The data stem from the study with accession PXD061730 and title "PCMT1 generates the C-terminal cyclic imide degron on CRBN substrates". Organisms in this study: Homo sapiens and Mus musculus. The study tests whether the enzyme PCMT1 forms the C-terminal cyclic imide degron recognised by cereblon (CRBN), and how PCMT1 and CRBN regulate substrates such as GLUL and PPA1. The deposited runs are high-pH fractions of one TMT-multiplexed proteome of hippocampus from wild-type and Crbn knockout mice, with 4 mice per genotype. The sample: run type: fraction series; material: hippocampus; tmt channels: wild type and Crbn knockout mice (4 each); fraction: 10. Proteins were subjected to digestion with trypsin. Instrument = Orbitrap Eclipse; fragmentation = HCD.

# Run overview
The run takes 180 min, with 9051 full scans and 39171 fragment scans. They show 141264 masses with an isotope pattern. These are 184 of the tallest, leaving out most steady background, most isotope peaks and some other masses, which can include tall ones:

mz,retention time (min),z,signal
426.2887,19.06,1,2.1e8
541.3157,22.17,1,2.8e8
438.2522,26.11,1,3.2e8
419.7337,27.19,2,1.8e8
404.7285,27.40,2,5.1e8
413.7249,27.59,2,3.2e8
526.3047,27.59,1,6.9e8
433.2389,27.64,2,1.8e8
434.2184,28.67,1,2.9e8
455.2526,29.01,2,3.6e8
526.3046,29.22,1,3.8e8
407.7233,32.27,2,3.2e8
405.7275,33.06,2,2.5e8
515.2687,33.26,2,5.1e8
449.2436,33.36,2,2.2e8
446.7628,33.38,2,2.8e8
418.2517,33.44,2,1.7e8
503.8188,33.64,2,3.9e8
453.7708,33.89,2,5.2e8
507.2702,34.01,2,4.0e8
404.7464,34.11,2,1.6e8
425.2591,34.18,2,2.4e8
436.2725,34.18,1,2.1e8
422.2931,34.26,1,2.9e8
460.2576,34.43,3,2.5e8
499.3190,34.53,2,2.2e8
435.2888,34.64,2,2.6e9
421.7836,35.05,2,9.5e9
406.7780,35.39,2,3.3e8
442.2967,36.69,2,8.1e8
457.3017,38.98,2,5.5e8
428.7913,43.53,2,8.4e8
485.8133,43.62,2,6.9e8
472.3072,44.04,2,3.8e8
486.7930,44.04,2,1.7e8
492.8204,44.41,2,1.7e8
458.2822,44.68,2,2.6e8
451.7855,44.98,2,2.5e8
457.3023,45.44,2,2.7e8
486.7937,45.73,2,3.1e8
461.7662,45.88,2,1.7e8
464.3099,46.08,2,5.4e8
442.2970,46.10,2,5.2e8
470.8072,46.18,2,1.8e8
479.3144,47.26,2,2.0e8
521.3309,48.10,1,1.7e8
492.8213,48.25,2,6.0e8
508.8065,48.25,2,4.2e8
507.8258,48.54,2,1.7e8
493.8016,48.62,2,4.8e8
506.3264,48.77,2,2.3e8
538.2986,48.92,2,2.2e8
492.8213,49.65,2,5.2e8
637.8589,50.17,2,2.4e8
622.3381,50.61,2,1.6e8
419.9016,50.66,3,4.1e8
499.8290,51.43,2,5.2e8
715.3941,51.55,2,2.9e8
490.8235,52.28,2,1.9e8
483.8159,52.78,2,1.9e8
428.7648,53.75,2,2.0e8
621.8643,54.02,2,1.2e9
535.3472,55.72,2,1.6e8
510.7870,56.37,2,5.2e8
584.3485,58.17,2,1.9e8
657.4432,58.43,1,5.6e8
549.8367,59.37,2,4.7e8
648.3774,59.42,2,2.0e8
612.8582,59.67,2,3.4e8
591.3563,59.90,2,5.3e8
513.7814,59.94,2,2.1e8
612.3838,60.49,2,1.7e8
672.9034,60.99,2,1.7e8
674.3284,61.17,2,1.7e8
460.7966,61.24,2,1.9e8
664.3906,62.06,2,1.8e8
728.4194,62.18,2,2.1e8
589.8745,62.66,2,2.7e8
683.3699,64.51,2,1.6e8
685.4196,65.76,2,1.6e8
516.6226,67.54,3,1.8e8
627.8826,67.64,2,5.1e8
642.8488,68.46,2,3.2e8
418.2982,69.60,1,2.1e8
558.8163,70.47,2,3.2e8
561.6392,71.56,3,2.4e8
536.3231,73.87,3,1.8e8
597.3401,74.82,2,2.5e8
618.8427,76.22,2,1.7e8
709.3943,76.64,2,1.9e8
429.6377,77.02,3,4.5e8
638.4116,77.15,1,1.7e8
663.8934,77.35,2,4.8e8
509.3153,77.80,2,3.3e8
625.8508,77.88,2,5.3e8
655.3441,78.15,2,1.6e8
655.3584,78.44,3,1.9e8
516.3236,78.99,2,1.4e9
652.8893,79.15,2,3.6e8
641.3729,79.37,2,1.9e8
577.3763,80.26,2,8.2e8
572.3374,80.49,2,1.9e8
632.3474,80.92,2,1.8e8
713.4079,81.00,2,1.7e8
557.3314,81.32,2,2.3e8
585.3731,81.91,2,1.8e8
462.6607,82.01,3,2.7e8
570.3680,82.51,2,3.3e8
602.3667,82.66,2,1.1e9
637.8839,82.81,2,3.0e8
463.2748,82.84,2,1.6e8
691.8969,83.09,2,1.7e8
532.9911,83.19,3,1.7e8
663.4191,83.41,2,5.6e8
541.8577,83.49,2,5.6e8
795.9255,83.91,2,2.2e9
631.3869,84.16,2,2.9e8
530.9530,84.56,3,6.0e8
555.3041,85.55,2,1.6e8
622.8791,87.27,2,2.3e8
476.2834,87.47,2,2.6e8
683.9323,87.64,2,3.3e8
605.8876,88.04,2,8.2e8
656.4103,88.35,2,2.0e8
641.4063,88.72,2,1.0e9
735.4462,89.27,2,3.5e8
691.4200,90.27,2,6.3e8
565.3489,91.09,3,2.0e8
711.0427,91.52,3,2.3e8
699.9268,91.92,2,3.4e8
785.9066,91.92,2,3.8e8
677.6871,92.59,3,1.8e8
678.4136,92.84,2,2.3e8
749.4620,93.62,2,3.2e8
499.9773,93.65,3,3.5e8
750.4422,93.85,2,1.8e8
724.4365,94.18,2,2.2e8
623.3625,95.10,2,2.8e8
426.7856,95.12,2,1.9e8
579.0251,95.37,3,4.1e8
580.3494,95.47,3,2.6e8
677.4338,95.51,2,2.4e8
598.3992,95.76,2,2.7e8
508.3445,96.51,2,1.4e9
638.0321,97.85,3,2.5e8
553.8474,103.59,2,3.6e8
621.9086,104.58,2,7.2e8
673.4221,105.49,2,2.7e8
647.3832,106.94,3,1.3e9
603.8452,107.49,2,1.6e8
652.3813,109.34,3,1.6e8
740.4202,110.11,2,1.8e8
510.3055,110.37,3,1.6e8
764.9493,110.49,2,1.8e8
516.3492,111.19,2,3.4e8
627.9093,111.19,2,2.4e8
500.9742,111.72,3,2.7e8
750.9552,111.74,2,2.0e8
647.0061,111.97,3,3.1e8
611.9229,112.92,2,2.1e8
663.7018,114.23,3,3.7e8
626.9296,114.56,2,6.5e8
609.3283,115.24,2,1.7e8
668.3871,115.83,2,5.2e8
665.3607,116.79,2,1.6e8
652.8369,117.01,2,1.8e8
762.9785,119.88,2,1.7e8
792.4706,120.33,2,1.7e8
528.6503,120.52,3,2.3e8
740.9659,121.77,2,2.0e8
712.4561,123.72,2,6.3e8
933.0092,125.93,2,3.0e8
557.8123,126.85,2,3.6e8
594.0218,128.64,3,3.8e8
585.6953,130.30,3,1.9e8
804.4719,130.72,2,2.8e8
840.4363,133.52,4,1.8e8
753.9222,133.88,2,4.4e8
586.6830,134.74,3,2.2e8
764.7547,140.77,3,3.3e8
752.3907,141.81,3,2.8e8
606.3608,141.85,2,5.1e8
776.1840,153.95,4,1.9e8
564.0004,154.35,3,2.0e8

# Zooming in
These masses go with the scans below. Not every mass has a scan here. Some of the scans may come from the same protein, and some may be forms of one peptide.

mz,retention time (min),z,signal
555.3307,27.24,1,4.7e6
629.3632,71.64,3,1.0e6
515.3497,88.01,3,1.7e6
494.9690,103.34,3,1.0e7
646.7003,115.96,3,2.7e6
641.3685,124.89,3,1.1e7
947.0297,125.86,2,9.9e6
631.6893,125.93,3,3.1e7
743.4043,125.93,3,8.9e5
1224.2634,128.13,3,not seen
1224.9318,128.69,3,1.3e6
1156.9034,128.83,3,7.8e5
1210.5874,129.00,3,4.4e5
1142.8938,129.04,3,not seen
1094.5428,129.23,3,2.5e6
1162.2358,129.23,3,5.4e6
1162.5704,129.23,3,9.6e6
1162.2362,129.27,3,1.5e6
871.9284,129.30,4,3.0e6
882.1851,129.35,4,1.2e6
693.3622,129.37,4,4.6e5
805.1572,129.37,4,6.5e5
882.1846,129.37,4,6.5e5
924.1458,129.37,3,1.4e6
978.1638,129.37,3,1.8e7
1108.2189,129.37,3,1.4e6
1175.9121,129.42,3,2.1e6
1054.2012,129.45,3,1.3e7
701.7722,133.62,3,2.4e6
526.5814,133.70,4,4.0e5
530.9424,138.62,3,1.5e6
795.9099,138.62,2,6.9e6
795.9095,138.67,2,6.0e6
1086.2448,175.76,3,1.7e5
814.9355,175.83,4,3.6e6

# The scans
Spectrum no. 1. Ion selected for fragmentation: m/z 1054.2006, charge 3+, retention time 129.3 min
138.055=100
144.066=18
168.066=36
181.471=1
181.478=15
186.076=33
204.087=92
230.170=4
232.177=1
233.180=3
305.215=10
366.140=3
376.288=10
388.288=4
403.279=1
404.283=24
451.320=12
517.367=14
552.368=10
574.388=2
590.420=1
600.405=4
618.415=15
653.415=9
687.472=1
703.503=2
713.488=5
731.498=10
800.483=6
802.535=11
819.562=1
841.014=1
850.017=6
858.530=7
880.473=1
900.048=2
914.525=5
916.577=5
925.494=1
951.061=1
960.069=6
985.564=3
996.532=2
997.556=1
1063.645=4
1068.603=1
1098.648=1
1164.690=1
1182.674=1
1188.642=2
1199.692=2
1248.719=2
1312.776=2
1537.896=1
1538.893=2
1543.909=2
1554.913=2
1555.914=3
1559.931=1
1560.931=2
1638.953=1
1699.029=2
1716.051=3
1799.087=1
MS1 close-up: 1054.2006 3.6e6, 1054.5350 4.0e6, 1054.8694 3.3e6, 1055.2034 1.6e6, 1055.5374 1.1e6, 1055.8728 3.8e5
Top hit: [TMTpro]-VLTLANFTTK[TMTpro] carrying about 1445 Da of N-glycan of unsettled composition 90%
Peaks accounted for: 138.055 oxonium HexNAc fragment, 144.066 oxonium HexNAc fragment, 168.066 oxonium HexNAc-2H2O, 186.076 oxonium HexNAc-H2O, 204.087 oxonium HexNAc, 305.215 cleaved tag, 366.140 oxonium HexHexNAc, 376.288 a1, 404.283 b1, 451.320 y1, 517.367 b2, 552.368 y2, 590.420 a3, 600.405 b3-H2O, 618.415 b3, 653.415 y3, 703.503 a4, 713.488 b4-H2O, 731.498 b4, 800.483 y4, 802.535 b5, 858.530 Y0²⁺, 914.525 y5, 916.577 b6, 960.069 Y1²⁺, 985.564 y6, 1063.645 b7, 1098.648 y7, 1164.690 b8, 1182.674 y8-NH3, 1199.692 y8, 1248.719 b9-NH3, 1312.776 y9, 1716.051 Y0

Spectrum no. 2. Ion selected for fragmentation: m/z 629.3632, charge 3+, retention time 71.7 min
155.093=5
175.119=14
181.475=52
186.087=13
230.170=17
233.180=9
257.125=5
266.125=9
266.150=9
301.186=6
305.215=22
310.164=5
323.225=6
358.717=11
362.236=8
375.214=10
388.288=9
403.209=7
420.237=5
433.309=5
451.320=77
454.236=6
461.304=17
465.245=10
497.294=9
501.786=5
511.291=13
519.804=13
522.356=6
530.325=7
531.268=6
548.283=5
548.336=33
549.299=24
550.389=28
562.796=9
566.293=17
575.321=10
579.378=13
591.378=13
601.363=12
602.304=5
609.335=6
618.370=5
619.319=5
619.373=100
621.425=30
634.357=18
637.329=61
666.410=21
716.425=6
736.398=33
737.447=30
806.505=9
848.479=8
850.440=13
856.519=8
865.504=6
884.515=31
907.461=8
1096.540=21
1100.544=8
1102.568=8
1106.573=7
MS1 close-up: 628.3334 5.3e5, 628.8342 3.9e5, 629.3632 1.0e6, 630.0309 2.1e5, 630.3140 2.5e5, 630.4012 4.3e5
Top hit: [TMTpro]-GVSAPPAHQASGAK[TMTpro] 99%
Peaks accounted for: 266.125 internal HQ, 266.150 internal APP, 305.215 cleaved tag, 362.236 b1, 403.209 internal PPAH, 433.309 a2, 451.320 y1, 461.304 b2, 501.786 y7²⁺, 511.291 b8²⁺, 522.356 y2, 530.325 b3-H2O, 531.268 internal PPAHQ, 548.336 b3, 575.321 b9²⁺, 579.378 y3, 591.378 a4, 601.363 b4-H2O, 602.304 internal PPAHQA, 619.373 b4, 634.357 y10²⁺, 666.410 y4, 716.425 b5, 737.447 y5, 848.479 y6-NH3, 856.519 a7, 865.504 y6, 884.515 b7

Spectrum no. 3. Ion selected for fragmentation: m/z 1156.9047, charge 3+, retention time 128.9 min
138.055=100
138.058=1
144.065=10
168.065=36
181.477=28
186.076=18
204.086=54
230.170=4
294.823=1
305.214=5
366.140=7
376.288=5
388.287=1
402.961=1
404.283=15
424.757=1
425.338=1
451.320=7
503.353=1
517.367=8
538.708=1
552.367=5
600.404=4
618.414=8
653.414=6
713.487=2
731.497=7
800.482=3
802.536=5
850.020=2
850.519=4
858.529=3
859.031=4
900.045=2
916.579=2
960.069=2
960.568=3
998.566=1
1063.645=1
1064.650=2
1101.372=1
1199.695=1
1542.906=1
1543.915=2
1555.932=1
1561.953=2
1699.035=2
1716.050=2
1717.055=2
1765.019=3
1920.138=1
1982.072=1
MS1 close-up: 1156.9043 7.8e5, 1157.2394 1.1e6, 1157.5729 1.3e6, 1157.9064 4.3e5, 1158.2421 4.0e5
Top hit: [TMTpro]-VLTLANFTTK[TMTpro] with an N-glycan of about 1753 Da, composition not settled 90%
Peaks accounted for: 138.055 oxonium HexNAc fragment, 144.065 oxonium HexNAc fragment, 168.065 oxonium HexNAc-2H2O, 186.076 oxonium HexNAc-H2O, 204.086 oxonium HexNAc, 305.214 cleaved tag, 366.140 oxonium HexHexNAc, 376.288 a1, 404.283 b1, 451.320 y1, 517.367 b2, 552.367 y2, 600.404 b3-H2O, 618.414 b3, 653.414 y3, 713.487 b4-H2O, 731.497 b4, 800.482 y4, 802.536 b5, 858.529 Y0²⁺, 859.031 Y0²⁺ iso1, 916.579 b6, 960.069 Y1²⁺, 960.568 Y1²⁺ iso1, 1063.645 b7, 1064.650 b7 iso1, 1199.695 y8, 1716.050 Y0, 1717.055 Y0 iso1

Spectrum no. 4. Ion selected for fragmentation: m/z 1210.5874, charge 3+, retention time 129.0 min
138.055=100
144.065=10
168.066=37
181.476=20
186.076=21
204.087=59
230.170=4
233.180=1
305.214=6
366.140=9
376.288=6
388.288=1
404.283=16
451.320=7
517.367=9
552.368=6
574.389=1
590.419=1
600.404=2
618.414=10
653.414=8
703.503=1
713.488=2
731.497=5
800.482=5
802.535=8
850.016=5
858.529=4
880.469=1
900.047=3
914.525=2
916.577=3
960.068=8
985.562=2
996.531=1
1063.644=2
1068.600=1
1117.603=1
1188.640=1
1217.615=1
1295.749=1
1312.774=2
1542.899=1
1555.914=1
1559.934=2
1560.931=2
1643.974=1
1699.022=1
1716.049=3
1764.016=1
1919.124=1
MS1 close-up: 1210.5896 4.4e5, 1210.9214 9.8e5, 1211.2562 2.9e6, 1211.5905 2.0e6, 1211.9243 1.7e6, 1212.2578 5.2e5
Top hit: [TMTpro]-VLTLANFTTK[TMTpro] plus an N-glycan near 1914 Da; its composition is open 90%
Peaks accounted for: 138.055 oxonium HexNAc fragment, 144.065 oxonium HexNAc fragment, 168.066 oxonium HexNAc-2H2O, 186.076 oxonium HexNAc-H2O, 204.087 oxonium HexNAc, 305.214 cleaved tag, 366.140 oxonium HexHexNAc, 376.288 a1, 404.283 b1, 451.320 y1, 517.367 b2, 552.368 y2, 590.419 a3, 600.404 b3-H2O, 618.414 b3, 653.414 y3, 703.503 a4, 713.488 b4-H2O, 731.497 b4, 800.482 y4, 802.535 b5, 858.529 Y0²⁺, 914.525 y5, 916.577 b6, 960.068 Y1²⁺, 985.562 y6, 1063.644 b7, 1295.749 y9-NH3, 1312.774 y9, 1716.049 Y0, 1919.124 Y1

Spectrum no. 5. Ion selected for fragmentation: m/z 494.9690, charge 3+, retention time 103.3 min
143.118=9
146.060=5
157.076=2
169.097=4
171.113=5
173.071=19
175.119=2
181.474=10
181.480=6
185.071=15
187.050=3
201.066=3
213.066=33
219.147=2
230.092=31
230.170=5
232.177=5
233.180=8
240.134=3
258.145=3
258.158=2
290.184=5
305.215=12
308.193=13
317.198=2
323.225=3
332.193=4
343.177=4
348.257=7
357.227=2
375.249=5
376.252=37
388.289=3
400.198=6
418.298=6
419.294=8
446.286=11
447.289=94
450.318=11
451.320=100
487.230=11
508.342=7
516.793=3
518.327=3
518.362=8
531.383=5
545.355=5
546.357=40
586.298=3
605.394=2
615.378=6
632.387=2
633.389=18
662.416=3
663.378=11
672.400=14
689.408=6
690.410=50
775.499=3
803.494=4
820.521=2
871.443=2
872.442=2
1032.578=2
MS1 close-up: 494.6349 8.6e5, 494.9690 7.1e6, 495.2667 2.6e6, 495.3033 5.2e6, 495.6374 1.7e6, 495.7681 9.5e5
Top hit: [TMTpro]-AGLSHYVK[TMTpro] 40%; else other 60%
Peaks accounted for: 240.134 internal GLS-H2O, 258.145 internal GLS, 305.215 cleaved tag, 348.257 a1, 357.227 y3²⁺, 376.252 b1, 400.198 internal HYV, 451.320 y1, 487.230 internal SHYV, 516.793 b7²⁺, 518.362 a3, 546.357 b3, 605.394 a4, 615.378 b4-H2O, 633.389 b4, 1032.578 b7

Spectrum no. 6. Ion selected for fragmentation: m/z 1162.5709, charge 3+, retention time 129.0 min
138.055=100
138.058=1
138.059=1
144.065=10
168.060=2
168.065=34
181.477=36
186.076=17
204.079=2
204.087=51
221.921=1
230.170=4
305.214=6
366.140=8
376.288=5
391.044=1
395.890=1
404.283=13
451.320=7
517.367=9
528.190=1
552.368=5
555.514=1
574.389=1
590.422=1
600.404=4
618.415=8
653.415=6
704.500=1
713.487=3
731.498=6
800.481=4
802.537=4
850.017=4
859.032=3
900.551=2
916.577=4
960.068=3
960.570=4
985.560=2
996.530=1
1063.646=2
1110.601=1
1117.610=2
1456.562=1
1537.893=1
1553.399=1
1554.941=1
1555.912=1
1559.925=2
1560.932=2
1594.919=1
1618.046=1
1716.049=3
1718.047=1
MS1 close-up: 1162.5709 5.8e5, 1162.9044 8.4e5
Top hit: [TMTpro]-VLTLANFTTK[TMTpro] carrying about 1769 Da of N-glycan of unsettled composition, taking the precursor as the M+1 isotope peak 90%
Peaks accounted for: 138.055 oxonium HexNAc fragment, 144.065 oxonium HexNAc fragment, 168.065 oxonium HexNAc-2H2O, 186.076 oxonium HexNAc-H2O, 204.087 oxonium HexNAc, 305.214 cleaved tag, 366.140 oxonium HexHexNAc, 376.288 a1, 404.283 b1, 451.320 y1, 517.367 b2, 528.190 oxonium Hex2HexNAc, 552.368 y2, 590.422 a3, 600.404 b3-H2O, 618.415 b3, 653.415 y3, 713.487 b4-H2O, 731.498 b4, 800.481 y4, 802.537 b5, 916.577 b6, 960.068 Y1²⁺, 960.570 Y1²⁺ iso1, 985.560 y6, 1063.646 b7, 1716.049 Y0

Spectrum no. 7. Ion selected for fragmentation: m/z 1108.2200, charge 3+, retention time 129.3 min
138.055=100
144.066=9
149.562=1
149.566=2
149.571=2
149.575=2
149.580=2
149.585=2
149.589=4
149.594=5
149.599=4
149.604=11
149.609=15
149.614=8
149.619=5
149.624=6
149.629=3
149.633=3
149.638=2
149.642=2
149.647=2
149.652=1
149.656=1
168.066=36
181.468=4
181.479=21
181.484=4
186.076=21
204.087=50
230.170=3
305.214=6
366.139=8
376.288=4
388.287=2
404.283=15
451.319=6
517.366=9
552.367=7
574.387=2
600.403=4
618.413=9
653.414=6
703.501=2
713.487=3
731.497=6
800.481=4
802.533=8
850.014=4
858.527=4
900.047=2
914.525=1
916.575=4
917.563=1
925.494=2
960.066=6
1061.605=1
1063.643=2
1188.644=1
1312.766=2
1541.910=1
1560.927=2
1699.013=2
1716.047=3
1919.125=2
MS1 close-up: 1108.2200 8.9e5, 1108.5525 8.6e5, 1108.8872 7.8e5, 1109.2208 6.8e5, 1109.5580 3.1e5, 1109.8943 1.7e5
Top hit: [TMTpro]-VLTLANFTTK[TMTpro], glycosylated (about 1607 Da of glycan, composition uncertain) 90%
Peaks accounted for: 138.055 oxonium HexNAc fragment, 144.066 oxonium HexNAc fragment, 168.066 oxonium HexNAc-2H2O, 186.076 oxonium HexNAc-H2O, 204.087 oxonium HexNAc, 305.214 cleaved tag, 366.139 oxonium HexHexNAc, 376.288 a1, 404.283 b1, 451.319 y1, 517.366 b2, 552.367 y2, 600.403 b3-H2O, 618.413 b3, 653.414 y3, 703.501 a4, 713.487 b4-H2O, 731.497 b4, 800.481 y4, 802.533 b5, 858.527 Y0²⁺, 914.525 y5, 916.575 b6, 960.066 Y1²⁺, 1061.605 Y2²⁺, 1063.643 b7, 1312.766 y9, 1716.047 Y0, 1919.125 Y1

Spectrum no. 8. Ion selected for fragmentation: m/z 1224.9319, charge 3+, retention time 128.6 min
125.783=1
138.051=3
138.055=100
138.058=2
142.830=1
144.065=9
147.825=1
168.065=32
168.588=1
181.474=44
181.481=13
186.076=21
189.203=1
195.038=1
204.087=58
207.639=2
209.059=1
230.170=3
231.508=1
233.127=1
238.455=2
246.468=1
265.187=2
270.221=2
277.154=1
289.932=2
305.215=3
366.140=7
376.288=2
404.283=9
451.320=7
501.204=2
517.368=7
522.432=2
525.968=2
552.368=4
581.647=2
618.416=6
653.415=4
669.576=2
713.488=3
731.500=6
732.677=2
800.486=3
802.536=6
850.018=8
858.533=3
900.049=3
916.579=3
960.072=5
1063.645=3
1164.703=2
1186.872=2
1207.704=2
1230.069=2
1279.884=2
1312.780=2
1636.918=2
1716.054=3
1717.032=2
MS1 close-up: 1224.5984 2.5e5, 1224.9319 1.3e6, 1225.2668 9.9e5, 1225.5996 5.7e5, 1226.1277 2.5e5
Top hit: [TMTpro]-VLTLANFTTK[TMTpro] carrying about 1956 Da of N-glycan of unsettled composition, taking the precursor as the M+1 isotope peak 90%
Peaks accounted for: 138.055 oxonium HexNAc fragment, 144.065 oxonium HexNAc fragment, 168.065 oxonium HexNAc-2H2O, 186.076 oxonium HexNAc-H2O, 204.087 oxonium HexNAc, 305.215 cleaved tag, 366.140 oxonium HexHexNAc, 376.288 a1, 404.283 b1, 451.320 y1, 517.368 b2, 552.368 y2, 618.416 b3, 653.415 y3, 713.488 b4-H2O, 731.500 b4, 800.486 y4, 802.536 b5, 858.533 Y0²⁺, 916.579 b6, 960.072 Y1²⁺, 1063.645 b7, 1164.703 b8, 1312.780 y9, 1716.054 Y0

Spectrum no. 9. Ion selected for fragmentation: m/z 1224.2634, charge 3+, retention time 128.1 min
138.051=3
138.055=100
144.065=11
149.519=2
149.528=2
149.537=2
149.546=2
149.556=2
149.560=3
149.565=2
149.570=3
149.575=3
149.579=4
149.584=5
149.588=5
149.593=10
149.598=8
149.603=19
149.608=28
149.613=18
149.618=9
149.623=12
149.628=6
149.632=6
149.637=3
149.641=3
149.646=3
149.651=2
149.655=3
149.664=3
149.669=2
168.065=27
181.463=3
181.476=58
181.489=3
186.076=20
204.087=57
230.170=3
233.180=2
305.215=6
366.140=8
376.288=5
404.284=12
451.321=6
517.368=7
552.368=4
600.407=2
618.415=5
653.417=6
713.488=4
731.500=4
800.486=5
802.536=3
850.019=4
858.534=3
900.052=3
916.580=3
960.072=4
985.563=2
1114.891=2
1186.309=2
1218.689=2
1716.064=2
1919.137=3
Top hit: [TMTpro]-VLTLANFTTK[TMTpro] plus an N-glycan near 1955 Da; its composition is open 90%
Peaks accounted for: 138.055 oxonium HexNAc fragment, 144.065 oxonium HexNAc fragment, 168.065 oxonium HexNAc-2H2O, 186.076 oxonium HexNAc-H2O, 204.087 oxonium HexNAc, 305.215 cleaved tag, 366.140 oxonium HexHexNAc, 376.288 a1, 404.284 b1, 451.321 y1, 517.368 b2, 552.368 y2, 600.407 b3-H2O, 618.415 b3, 653.417 y3, 713.488 b4-H2O, 731.500 b4, 800.486 y4, 802.536 b5, 858.534 Y0²⁺, 916.580 b6, 960.072 Y1²⁺, 985.563 y6, 1716.064 Y0, 1919.137 Y1

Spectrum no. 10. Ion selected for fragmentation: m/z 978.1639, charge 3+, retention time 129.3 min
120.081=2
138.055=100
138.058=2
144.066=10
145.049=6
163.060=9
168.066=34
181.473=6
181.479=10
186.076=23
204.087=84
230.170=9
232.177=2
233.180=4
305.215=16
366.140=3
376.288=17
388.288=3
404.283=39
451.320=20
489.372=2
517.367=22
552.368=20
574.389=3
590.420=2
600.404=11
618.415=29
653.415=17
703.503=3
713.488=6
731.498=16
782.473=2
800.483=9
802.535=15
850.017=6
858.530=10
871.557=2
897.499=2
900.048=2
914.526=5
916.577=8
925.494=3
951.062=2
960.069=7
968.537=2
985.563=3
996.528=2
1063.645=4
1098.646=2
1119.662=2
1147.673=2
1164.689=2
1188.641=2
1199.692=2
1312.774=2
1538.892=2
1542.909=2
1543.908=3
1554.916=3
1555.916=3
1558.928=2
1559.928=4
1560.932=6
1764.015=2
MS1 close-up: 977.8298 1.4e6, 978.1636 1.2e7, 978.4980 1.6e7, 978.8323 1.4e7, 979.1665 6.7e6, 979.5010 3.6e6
Top hit: [TMTpro]-VLTLAN[Glycan:HexNAc2Hex5]FTTK[TMTpro] 90%
Peaks accounted for: 120.081 imm(F), 138.055 oxonium HexNAc fragment, 144.066 oxonium HexNAc fragment, 168.066 oxonium HexNAc-2H2O, 186.076 oxonium HexNAc-H2O, 204.087 oxonium HexNAc, 305.215 cleaved tag, 366.140 oxonium HexHexNAc, 376.288 a1, 404.283 b1, 451.320 y1, 489.372 a2, 517.367 b2, 552.368 y2, 590.420 a3, 600.404 b3-H2O, 618.415 b3, 653.415 y3, 703.503 a4, 713.488 b4-H2O, 731.498 b4, 782.473 y4-H2O, 800.483 y4, 802.535 b5, 858.530 Y0²⁺, 897.499 y5-NH3, 914.526 y5, 916.577 b6, 960.069 Y1²⁺, 968.537 y6-NH3, 985.563 y6, 1063.645 b7, 1098.646 y7, 1147.673 b8-NH3, 1164.689 b8, 1199.692 y8, 1312.774 y9

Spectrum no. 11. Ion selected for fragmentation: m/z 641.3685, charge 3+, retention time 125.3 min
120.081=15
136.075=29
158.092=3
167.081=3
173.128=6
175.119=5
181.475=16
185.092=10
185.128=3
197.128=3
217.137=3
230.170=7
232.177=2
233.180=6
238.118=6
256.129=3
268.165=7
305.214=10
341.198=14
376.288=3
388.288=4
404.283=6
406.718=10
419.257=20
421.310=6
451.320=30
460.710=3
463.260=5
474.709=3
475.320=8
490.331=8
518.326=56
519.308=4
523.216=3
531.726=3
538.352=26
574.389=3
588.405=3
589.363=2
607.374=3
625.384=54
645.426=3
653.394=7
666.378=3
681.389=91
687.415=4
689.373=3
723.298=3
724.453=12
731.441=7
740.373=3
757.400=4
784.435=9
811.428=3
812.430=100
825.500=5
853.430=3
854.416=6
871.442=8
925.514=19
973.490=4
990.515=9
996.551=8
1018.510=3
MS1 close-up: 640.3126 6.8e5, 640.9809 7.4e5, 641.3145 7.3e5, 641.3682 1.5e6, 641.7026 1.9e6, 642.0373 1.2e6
Top hit: [TMTpro]-NVYMLATTVSSK[TMTpro] 99%
Peaks accounted for: 136.075 imm(Y), 185.128 internal LA, 305.214 cleaved tag, 419.257 b1, 451.320 y1, 490.331 a2, 518.326 b2, 538.352 y2, 607.374 y3-H2O, 625.384 y3, 653.394 a3, 681.389 b3, 724.453 y4, 784.435 a4, 812.430 b4, 825.500 y5, 925.514 b5, 996.551 b6

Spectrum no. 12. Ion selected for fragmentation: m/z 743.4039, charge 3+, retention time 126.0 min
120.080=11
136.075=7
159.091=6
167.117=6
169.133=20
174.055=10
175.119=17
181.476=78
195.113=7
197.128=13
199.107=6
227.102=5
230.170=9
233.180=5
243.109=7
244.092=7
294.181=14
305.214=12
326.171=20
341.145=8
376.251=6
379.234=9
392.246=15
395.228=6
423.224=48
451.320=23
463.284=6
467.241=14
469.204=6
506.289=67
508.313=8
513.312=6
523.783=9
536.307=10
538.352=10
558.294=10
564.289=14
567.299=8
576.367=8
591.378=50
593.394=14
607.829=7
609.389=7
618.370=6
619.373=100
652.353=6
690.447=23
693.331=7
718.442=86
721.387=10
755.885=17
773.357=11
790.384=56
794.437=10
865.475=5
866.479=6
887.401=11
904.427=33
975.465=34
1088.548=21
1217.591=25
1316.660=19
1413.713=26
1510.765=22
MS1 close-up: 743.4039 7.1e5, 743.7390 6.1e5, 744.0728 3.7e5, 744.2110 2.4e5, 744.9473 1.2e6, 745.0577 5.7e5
Top hit: [TMTpro]-SNLVPPVELANPENQFR 99%
Peaks accounted for: 120.080 imm(F), 167.117 internal PP-CO, 169.133 internal VP-CO, 175.119 y1, 195.113 internal PP, 197.128 internal VP, 199.107 internal PE-CO, 227.102 internal PE, 243.109 internal NQ, 244.092 internal EN, 294.181 internal VPP, 305.214 cleaved tag, 326.171 internal PVE, 341.145 internal NPE, 392.246 b1, 423.224 internal PPVE, 469.204 internal PENQ, 506.289 b2, 536.307 internal PPVEL, 564.289 y4, 591.378 a3, 619.373 b3, 690.447 a4, 693.331 y5, 718.442 b4, 755.885 y13²⁺, 773.357 y6-NH3, 790.384 y6, 887.401 y7-NH3, 904.427 y7, 975.465 y8, 1088.548 y9, 1217.591 y10, 1316.660 y11, 1413.713 y12, 1510.765 y13

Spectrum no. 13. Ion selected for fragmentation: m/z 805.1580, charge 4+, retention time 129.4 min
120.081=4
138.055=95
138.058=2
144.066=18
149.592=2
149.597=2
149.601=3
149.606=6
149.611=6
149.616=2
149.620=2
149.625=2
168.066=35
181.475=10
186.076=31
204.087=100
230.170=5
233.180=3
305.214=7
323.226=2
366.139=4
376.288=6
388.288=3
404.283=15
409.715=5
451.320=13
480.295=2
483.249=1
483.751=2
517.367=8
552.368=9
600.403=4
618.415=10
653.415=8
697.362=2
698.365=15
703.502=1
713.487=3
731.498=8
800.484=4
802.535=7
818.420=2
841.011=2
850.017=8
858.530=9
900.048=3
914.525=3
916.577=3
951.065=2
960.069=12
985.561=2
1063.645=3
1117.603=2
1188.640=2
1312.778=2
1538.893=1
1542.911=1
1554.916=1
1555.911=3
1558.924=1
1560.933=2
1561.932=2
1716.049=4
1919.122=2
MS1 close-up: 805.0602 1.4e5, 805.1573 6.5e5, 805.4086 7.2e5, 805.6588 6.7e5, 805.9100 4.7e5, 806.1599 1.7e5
Top hit: [TMTpro]-VLTLAN[Glycan:HexNAc5Hex3]FTTK[TMTpro] 90%
Peaks accounted for: 120.081 imm(F), 138.055 oxonium HexNAc fragment, 144.066 oxonium HexNAc fragment, 168.066 oxonium HexNAc-2H2O, 186.076 oxonium HexNAc-H2O, 204.087 oxonium HexNAc, 305.214 cleaved tag, 366.139 oxonium HexHexNAc, 376.288 a1, 404.283 b1, 451.320 y1, 517.367 b2, 552.368 y2, 600.403 b3-H2O, 618.415 b3, 653.415 y3, 703.502 a4, 713.487 b4-H2O, 731.498 b4, 800.484 y4, 802.535 b5, 858.530 Y0²⁺, 914.525 y5, 916.577 b6, 960.069 Y1²⁺, 985.561 y6, 1063.645 b7, 1312.778 y9, 1716.049 Y0, 1919.122 Y1

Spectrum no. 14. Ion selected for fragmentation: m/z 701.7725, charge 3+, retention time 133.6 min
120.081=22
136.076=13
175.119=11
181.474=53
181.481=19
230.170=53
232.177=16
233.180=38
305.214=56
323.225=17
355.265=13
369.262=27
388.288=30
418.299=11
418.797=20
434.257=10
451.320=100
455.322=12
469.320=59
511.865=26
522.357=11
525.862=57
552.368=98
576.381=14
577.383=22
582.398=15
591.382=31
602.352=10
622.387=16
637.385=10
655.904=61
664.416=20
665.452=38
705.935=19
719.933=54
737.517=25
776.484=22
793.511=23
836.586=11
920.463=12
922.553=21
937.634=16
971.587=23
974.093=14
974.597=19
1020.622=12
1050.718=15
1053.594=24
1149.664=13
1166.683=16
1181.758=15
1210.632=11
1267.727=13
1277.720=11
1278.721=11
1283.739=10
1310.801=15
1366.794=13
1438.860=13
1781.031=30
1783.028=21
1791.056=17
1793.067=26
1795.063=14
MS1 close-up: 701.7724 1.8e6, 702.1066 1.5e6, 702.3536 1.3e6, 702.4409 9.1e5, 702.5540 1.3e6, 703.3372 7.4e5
Top hit: [TMTpro]-K[TMTpro]VTLMEQLTK[TMTpro] 99%
Peaks accounted for: 305.214 cleaved tag, 369.262 b1²⁺, 418.797 b2²⁺, 451.320 y1, 469.320 b3²⁺, 525.862 b4²⁺, 552.368 y2, 591.382 b5²⁺, 655.904 b6²⁺, 665.452 y3, 719.933 b7²⁺, 737.517 b1, 793.511 y4, 836.586 b2, 922.553 y5, 937.634 b3, 1050.718 b4, 1053.594 y6, 1166.683 y7, 1181.758 b5, 1267.727 y8, 1310.801 b6, 1366.794 y9, 1438.860 b7

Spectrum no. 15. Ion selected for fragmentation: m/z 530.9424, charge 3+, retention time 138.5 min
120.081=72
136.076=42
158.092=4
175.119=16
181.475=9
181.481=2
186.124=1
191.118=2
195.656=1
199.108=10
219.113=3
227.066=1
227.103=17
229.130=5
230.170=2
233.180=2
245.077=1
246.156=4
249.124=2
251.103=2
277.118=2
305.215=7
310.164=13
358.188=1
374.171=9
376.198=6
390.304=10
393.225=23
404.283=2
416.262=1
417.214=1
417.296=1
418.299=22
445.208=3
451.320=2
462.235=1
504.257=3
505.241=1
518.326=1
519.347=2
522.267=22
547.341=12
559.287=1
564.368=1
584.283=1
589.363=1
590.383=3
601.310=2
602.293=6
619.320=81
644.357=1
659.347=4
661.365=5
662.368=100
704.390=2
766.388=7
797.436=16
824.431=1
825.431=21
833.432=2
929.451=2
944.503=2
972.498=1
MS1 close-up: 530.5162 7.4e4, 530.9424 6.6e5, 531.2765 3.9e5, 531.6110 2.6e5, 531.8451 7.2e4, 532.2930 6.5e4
Top hit: [TMTpro]-IEDYFPEFAR 99%
Peaks accounted for: 120.081 imm(F), 136.076 imm(Y), 158.092 y1-NH3, 175.119 y1, 191.118 internal FA-CO, 199.108 internal PE-CO, 219.113 internal FA, 227.066 internal ED-H2O, 227.103 internal PE, 229.130 y2-NH3, 245.077 internal ED, 246.156 y2, 249.124 internal EF-CO, 277.118 internal EF, 305.215 cleaved tag, 310.164 y5²⁺, 374.171 internal FPE, 376.198 y3-NH3, 390.304 a1, 393.225 y3, 418.299 b1, 445.208 internal PEFA, 504.257 y4-H2O, 505.241 y4-NH3, 519.347 a2, 522.267 y4, 547.341 b2, 601.310 y5-H2O, 602.293 y5-NH3, 619.320 y5, 644.357 b3-H2O, 662.368 b3, 766.388 y6, 797.436 a4, 825.431 b4, 929.451 y7, 944.503 a5, 972.498 b5

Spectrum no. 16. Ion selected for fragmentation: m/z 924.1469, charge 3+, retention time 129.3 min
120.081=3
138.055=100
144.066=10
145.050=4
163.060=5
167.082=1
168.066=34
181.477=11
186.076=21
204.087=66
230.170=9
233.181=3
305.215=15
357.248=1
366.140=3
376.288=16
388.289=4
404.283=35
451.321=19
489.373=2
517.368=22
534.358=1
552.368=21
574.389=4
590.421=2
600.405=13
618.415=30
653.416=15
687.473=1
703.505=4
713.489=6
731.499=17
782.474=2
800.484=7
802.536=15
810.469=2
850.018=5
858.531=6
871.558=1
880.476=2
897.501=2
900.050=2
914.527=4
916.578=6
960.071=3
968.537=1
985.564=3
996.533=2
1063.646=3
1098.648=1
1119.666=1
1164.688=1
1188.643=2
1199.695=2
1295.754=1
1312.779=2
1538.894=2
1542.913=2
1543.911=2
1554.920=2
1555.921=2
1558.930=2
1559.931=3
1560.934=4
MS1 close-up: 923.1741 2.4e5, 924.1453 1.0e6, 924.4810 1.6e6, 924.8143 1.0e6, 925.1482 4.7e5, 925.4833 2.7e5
Top hit: [TMTpro]-VLTLAN[Glycan:HexNAc2Hex4]FTTK[TMTpro] 90%
Peaks accounted for: 120.081 imm(F), 138.055 oxonium HexNAc fragment, 144.066 oxonium HexNAc fragment, 168.066 oxonium HexNAc-2H2O, 186.076 oxonium HexNAc-H2O, 204.087 oxonium HexNAc, 305.215 cleaved tag, 366.140 oxonium HexHexNAc, 376.288 a1, 404.283 b1, 451.321 y1, 489.373 a2, 517.368 b2, 534.358 y2-H2O, 552.368 y2, 590.421 a3, 600.405 b3-H2O, 618.415 b3, 653.416 y3, 703.505 a4, 713.489 b4-H2O, 731.499 b4, 782.474 y4-H2O, 800.484 y4, 802.536 b5, 858.531 Y0²⁺, 897.501 y5-NH3, 914.527 y5, 916.578 b6, 960.071 Y1²⁺, 968.537 y6-NH3, 985.564 y6, 1063.646 b7, 1098.648 y7, 1164.688 b8, 1199.695 y8, 1295.754 y9-NH3, 1312.779 y9

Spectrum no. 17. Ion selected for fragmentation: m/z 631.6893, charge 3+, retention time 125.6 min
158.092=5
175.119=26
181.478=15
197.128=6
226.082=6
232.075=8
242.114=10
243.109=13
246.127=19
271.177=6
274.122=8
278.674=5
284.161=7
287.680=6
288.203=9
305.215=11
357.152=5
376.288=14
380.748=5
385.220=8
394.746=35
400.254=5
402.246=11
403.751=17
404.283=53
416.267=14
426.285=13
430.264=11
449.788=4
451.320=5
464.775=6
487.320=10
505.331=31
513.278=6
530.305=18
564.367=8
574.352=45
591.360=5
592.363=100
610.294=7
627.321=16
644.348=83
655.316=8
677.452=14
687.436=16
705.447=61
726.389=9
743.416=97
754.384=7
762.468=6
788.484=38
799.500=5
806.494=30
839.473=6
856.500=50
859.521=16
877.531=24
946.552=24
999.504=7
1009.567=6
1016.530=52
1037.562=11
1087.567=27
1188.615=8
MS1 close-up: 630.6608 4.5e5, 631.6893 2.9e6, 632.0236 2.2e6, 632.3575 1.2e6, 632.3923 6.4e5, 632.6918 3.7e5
Top hit: [TMTpro]-VTSLTAC[Carbamidomethyl]LVNQNLR 99%
Peaks accounted for: 158.092 y1-NH3, 175.119 y1, 232.075 internal AC[Carbamidomethyl], 243.109 internal NQ, 246.127 internal C[Carbamidomethyl]L-CO, 271.177 y2-NH3, 274.122 internal C[Carbamidomethyl]L, 288.203 y2, 305.215 cleaved tag, 357.152 internal NQN, 376.288 a1, 385.220 y3-NH3, 402.246 y3, 404.283 b1, 487.320 b2-H2O, 505.331 b2, 513.278 y4-NH3, 530.305 y4, 564.367 a3, 574.352 b3-H2O, 592.363 b3, 627.321 y5-NH3, 644.348 y5, 677.452 a4, 687.436 b4-H2O, 705.447 b4, 726.389 y6-NH3, 743.416 y6, 788.484 b5-H2O, 806.494 b5, 839.473 y7-NH3, 856.500 y7, 859.521 b6-H2O, 877.531 b6, 999.504 y8-NH3, 1009.567 a7, 1016.530 y8, 1037.562 b7, 1087.567 y9, 1188.615 y10

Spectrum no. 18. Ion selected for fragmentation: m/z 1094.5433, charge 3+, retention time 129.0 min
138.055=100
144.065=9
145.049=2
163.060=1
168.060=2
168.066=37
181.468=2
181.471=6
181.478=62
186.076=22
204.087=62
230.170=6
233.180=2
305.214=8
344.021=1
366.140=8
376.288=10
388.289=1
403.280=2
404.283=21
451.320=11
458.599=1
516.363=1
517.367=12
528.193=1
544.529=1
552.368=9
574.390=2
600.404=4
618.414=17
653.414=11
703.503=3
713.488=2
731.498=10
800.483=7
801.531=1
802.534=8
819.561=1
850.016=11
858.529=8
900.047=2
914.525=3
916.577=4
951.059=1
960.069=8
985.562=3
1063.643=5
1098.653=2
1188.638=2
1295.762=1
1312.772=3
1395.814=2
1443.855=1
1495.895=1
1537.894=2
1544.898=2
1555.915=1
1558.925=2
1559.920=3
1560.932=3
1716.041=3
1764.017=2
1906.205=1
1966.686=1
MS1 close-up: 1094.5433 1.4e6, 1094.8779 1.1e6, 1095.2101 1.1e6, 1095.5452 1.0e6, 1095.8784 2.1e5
Top hit: [TMTpro]-VLTLANFTTK[TMTpro] with an N-glycan of about 1566 Da, composition not settled 90%
Peaks accounted for: 138.055 oxonium HexNAc fragment, 144.065 oxonium HexNAc fragment, 168.066 oxonium HexNAc-2H2O, 186.076 oxonium HexNAc-H2O, 204.087 oxonium HexNAc, 305.214 cleaved tag, 366.140 oxonium HexHexNAc, 376.288 a1, 404.283 b1, 451.320 y1, 517.367 b2, 528.193 oxonium Hex2HexNAc, 552.368 y2, 600.404 b3-H2O, 618.414 b3, 653.414 y3, 703.503 a4, 713.488 b4-H2O, 731.498 b4, 800.483 y4, 802.534 b5, 858.529 Y0²⁺, 914.525 y5, 916.577 b6, 960.069 Y1²⁺, 985.562 y6, 1063.643 b7, 1098.653 y7, 1295.762 y9-NH3, 1312.772 y9, 1716.041 Y0

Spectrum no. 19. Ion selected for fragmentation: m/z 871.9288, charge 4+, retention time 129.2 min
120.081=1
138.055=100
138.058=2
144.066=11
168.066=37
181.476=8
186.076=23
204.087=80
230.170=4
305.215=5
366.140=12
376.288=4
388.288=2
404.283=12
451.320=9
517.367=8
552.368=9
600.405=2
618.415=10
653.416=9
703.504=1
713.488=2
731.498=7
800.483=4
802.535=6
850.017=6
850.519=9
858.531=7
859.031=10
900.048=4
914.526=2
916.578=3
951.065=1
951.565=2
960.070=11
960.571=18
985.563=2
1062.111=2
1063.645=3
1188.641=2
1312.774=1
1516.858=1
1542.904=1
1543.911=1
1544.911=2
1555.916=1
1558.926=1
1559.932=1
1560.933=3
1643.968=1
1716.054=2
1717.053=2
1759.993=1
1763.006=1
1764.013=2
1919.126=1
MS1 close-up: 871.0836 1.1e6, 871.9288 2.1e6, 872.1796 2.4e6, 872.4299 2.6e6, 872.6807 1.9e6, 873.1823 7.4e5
Top hit: [TMTpro]-VLTLANFTTK[TMTpro], glycosylated (about 1769 Da of glycan, composition uncertain) 90%
Peaks accounted for: 120.081 imm(F), 138.055 oxonium HexNAc fragment, 144.066 oxonium HexNAc fragment, 168.066 oxonium HexNAc-2H2O, 186.076 oxonium HexNAc-H2O, 204.087 oxonium HexNAc, 305.215 cleaved tag, 366.140 oxonium HexHexNAc, 376.288 a1, 404.283 b1, 451.320 y1, 517.367 b2, 552.368 y2, 600.405 b3-H2O, 618.415 b3, 653.416 y3, 703.504 a4, 713.488 b4-H2O, 731.498 b4, 800.483 y4, 802.535 b5, 858.531 Y0²⁺, 859.031 Y0²⁺ iso1, 914.526 y5, 916.578 b6, 960.070 Y1²⁺, 960.571 Y1²⁺ iso1, 985.563 y6, 1063.645 b7, 1312.774 y9, 1716.054 Y0, 1717.053 Y0 iso1, 1919.126 Y1

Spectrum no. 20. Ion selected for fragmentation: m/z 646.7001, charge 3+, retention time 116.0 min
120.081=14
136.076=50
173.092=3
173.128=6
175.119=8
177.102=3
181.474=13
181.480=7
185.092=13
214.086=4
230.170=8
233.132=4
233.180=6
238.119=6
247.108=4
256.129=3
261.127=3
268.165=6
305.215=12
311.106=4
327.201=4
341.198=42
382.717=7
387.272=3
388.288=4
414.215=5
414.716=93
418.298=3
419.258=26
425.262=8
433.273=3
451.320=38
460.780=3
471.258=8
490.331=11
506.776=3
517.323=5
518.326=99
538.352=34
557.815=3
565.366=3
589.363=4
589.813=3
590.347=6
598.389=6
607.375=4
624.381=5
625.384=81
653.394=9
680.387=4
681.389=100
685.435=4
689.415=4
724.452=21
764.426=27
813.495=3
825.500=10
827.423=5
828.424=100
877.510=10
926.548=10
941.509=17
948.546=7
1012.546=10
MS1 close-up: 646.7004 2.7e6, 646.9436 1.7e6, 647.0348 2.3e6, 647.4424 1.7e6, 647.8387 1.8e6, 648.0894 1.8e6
Relative to scan 11, the neutral mass is about 15.99 Da heavier. Shared peaks include that scan's b1, b2, b3, y1, y2, y3, y4 and y5. Moved by the same mass: scan 11's b4 to 828.424, b5 to 941.509, b6 to 1012.546.
Top hit: [TMTpro]-NVYM[Oxidation]LATTVSSK[TMTpro] 99%
Peaks accounted for: 136.076 imm(Y), 173.092 internal AT, 233.132 internal M[Oxidation]L-CO, 261.127 internal M[Oxidation]L, 305.215 cleaved tag, 311.106 internal YM[Oxidation], 419.258 b1, 451.320 y1, 490.331 a2, 518.326 b2, 538.352 y2, 607.375 y3-H2O, 625.384 y3, 653.394 a3, 681.389 b3, 724.452 y4, 764.426 b4-CH4SO, 825.500 y5, 828.424 b4, 877.510 b5-CH4SO, 926.548 y6, 941.509 b5, 948.546 b6-CH4SO, 1012.546 b6

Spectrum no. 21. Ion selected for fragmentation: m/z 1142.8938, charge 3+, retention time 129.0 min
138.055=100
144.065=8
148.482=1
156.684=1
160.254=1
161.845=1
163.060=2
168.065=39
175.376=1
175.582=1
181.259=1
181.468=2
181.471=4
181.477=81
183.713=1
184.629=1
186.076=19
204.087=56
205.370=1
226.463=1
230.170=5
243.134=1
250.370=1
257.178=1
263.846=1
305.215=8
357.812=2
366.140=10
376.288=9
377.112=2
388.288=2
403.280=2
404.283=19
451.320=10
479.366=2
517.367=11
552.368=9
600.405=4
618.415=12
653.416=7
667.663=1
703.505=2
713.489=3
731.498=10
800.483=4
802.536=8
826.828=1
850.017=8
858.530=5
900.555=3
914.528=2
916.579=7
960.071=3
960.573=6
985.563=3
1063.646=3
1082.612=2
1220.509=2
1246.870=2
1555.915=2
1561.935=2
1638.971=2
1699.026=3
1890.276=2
Top hit: [TMTpro]-VLTLANFTTK[TMTpro] plus an N-glycan near 1711 Da; its composition is open 90%
Peaks accounted for: 138.055 oxonium HexNAc fragment, 144.065 oxonium HexNAc fragment, 168.065 oxonium HexNAc-2H2O, 186.076 oxonium HexNAc-H2O, 204.087 oxonium HexNAc, 305.215 cleaved tag, 366.140 oxonium HexHexNAc, 376.288 a1, 404.283 b1, 451.320 y1, 517.367 b2, 552.368 y2, 600.405 b3-H2O, 618.415 b3, 653.416 y3, 703.505 a4, 713.489 b4-H2O, 731.498 b4, 800.483 y4, 802.536 b5, 858.530 Y0²⁺, 914.528 y5, 916.579 b6, 960.071 Y1²⁺, 960.573 Y1²⁺ iso1, 985.563 y6, 1063.646 b7

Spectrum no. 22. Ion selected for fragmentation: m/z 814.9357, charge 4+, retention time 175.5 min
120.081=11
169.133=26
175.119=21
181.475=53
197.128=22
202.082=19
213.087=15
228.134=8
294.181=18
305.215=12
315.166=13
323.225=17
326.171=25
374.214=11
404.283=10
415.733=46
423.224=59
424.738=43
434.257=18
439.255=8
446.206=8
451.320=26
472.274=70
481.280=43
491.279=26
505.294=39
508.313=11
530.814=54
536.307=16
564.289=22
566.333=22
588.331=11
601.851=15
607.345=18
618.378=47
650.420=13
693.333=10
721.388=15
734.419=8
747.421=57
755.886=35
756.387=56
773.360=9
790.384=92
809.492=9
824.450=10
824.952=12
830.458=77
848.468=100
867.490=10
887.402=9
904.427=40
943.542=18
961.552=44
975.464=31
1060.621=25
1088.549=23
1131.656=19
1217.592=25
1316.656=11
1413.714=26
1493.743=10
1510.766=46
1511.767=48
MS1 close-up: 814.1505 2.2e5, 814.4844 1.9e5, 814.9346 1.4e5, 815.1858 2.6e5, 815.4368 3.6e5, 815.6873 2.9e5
Compared with scan 12, this peptide measures about 1028.52 Da heavier. Recurring here: that scan's y7, y8, y9, y10, y11, y12, y13 and y13²⁺.
Top hit: [TMTpro]-EAIETIVAAMSNLVPPVELANPENQFR 99%
Peaks accounted for: 120.081 imm(F), 169.133 internal VP-CO, 175.119 y1, 197.128 internal VP, 202.082 internal SN, 228.134 internal NL, 294.181 internal VPP, 305.215 cleaved tag, 315.166 internal SNL, 326.171 internal PVE, 423.224 internal PPVE, 434.257 b1, 439.255 internal PVEL, 446.206 internal MSNL, 505.294 b2, 536.307 internal PPVEL, 564.289 y4, 607.345 internal PPVELA, 618.378 b3, 693.333 y5, 747.421 b4, 755.886 y13²⁺, 756.387 y13²⁺ iso1, 773.360 y6-NH3, 790.384 y6, 830.458 b5-H2O, 848.468 b5, 887.402 y7-NH3, 904.427 y7, 943.542 b6-H2O, 961.552 b6, 975.464 y8, 1060.621 b7, 1088.549 y9, 1131.656 b8, 1217.592 y10, 1316.656 y11, 1413.714 y12, 1493.743 y13-NH3, 1510.766 y13, 1511.767 y13 iso1

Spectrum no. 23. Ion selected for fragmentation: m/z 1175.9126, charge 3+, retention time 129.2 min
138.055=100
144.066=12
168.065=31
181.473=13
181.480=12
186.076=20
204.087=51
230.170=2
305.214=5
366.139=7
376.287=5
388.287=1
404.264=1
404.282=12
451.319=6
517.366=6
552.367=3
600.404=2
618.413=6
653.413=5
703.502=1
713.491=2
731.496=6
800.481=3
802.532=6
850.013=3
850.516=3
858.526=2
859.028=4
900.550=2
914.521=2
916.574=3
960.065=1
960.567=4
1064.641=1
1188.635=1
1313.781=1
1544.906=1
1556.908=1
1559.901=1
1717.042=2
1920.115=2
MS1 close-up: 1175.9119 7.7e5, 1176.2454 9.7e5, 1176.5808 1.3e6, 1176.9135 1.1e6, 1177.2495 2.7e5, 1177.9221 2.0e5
Top hit: [TMTpro]-VLTLANFTTK[TMTpro] with an N-glycan of about 1810 Da, composition not settled 90%
Peaks accounted for: 138.055 oxonium HexNAc fragment, 144.066 oxonium HexNAc fragment, 168.065 oxonium HexNAc-2H2O, 186.076 oxonium HexNAc-H2O, 204.087 oxonium HexNAc, 305.214 cleaved tag, 366.139 oxonium HexHexNAc, 376.287 a1, 404.282 b1, 451.319 y1, 517.366 b2, 552.367 y2, 600.404 b3-H2O, 618.413 b3, 653.413 y3, 703.502 a4, 713.491 b4-H2O, 731.496 b4, 800.481 y4, 802.532 b5, 858.526 Y0²⁺, 859.028 Y0²⁺ iso1, 914.521 y5, 916.574 b6, 960.065 Y1²⁺

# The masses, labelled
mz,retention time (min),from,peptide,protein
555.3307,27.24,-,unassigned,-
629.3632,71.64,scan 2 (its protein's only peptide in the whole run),[TMTpro]-GVSAPPAHQASGAK[TMTpro],Snx18 (rests on one peptide)
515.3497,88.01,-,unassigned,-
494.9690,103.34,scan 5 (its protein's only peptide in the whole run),[TMTpro]-AGLSHYVK[TMTpro] (only a guess),"CENPT, if the peptide is right (rests on one peptide)"
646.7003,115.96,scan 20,[TMTpro]-NVYM[Oxidation]LATTVSSK[TMTpro],Pgm2l1
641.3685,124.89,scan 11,[TMTpro]-NVYMLATTVSSK[TMTpro],Pgm2l1
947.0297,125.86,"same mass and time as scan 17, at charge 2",[TMTpro]-VTSLTAC[Carbamidomethyl]LVNQNLR,Thy1
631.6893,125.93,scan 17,[TMTpro]-VTSLTAC[Carbamidomethyl]LVNQNLR,Thy1
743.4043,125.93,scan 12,[TMTpro]-SNLVPPVELANPENQFR,Gnas
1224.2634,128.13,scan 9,[TMTpro]-VLTLANFTTK[TMTpro] carrying about 1955 Da of N-glycan of unsettled composition,Thy1
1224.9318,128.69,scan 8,"[TMTpro]-VLTLANFTTK[TMTpro], glycosylated (about 1956 Da of glycan, composition uncertain), taking the precursor as the M+1 isotope peak",Thy1
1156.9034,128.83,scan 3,"[TMTpro]-VLTLANFTTK[TMTpro], glycosylated (about 1753 Da of glycan, composition uncertain)",Thy1
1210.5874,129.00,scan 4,[TMTpro]-VLTLANFTTK[TMTpro] carrying about 1914 Da of N-glycan of unsettled composition,Thy1
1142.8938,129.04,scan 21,[TMTpro]-VLTLANFTTK[TMTpro] carrying about 1711 Da of N-glycan of unsettled composition,Thy1
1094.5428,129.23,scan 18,[TMTpro]-VLTLANFTTK[TMTpro] plus an N-glycan near 1566 Da; its composition is open,Thy1
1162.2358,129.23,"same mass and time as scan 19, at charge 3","[TMTpro]-VLTLANFTTK[TMTpro], glycosylated (about 1769 Da of glycan, composition uncertain)",Thy1
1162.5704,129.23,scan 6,"[TMTpro]-VLTLANFTTK[TMTpro] plus an N-glycan near 1769 Da; its composition is open, taking the precursor as the M+1 isotope peak",Thy1
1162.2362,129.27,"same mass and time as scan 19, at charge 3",[TMTpro]-VLTLANFTTK[TMTpro] carrying about 1769 Da of N-glycan of unsettled composition,Thy1
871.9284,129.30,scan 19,[TMTpro]-VLTLANFTTK[TMTpro] plus an N-glycan near 1769 Da; its composition is open,Thy1
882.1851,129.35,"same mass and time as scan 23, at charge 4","[TMTpro]-VLTLANFTTK[TMTpro] with an N-glycan of about 1810 Da, composition not settled",Thy1
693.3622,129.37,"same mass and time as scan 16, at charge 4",[TMTpro]-VLTLAN[Glycan:HexNAc2Hex4]FTTK[TMTpro],Thy1
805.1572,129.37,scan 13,[TMTpro]-VLTLAN[Glycan:HexNAc5Hex3]FTTK[TMTpro],Thy1
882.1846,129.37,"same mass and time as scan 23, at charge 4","[TMTpro]-VLTLANFTTK[TMTpro] with an N-glycan of about 1810 Da, composition not settled",Thy1
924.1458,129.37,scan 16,[TMTpro]-VLTLAN[Glycan:HexNAc2Hex4]FTTK[TMTpro],Thy1
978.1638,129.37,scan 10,[TMTpro]-VLTLAN[Glycan:HexNAc2Hex5]FTTK[TMTpro],Thy1
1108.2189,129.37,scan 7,[TMTpro]-VLTLANFTTK[TMTpro] carrying about 1607 Da of N-glycan of unsettled composition,Thy1
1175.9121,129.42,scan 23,"[TMTpro]-VLTLANFTTK[TMTpro], glycosylated (about 1810 Da of glycan, composition uncertain)",Thy1
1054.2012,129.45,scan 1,"[TMTpro]-VLTLANFTTK[TMTpro], glycosylated (about 1445 Da of glycan, composition uncertain)",Thy1
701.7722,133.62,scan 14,[TMTpro]-K[TMTpro]VTLMEQLTK[TMTpro],Pgm2l1
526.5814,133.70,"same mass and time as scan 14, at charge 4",[TMTpro]-K[TMTpro]VTLMEQLTK[TMTpro],Pgm2l1
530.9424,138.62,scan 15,[TMTpro]-IEDYFPEFAR,Gnas
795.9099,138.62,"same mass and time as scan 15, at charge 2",[TMTpro]-IEDYFPEFAR,Gnas
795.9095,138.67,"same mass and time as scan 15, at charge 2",[TMTpro]-IEDYFPEFAR,Gnas
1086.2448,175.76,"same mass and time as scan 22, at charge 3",[TMTpro]-EAIETIVAAMSNLVPPVELANPENQFR,Gnas
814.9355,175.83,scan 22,[TMTpro]-EAIETIVAAMSNLVPPVELANPENQFR,Gnas

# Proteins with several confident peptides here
- Scans 1, 3, 4, 6, 7, 8, 9, 10, 13, 16, 17, 18, 19, 21 and 23: 2 peptides of Thy-1 membrane glycoprotein (Thy1, P01831). These scans cover residues 22-35 and 89-98 of its 162 residues.
- Scans 11, 14 and 20: 2 peptides of Glucose 1,6-bisphosphate synthase (Pgm2l1, Q8CAA7). These scans cover residues 380-391 and 467-476 of its 621 residues.
- Scans 12, 15 and 22: 3 peptides of Guanine nucleotide-binding protein G(s) subunit alpha isoforms short (Gnas, P63094). These scans cover residues 101-127 and 308-317 of its 394 residues.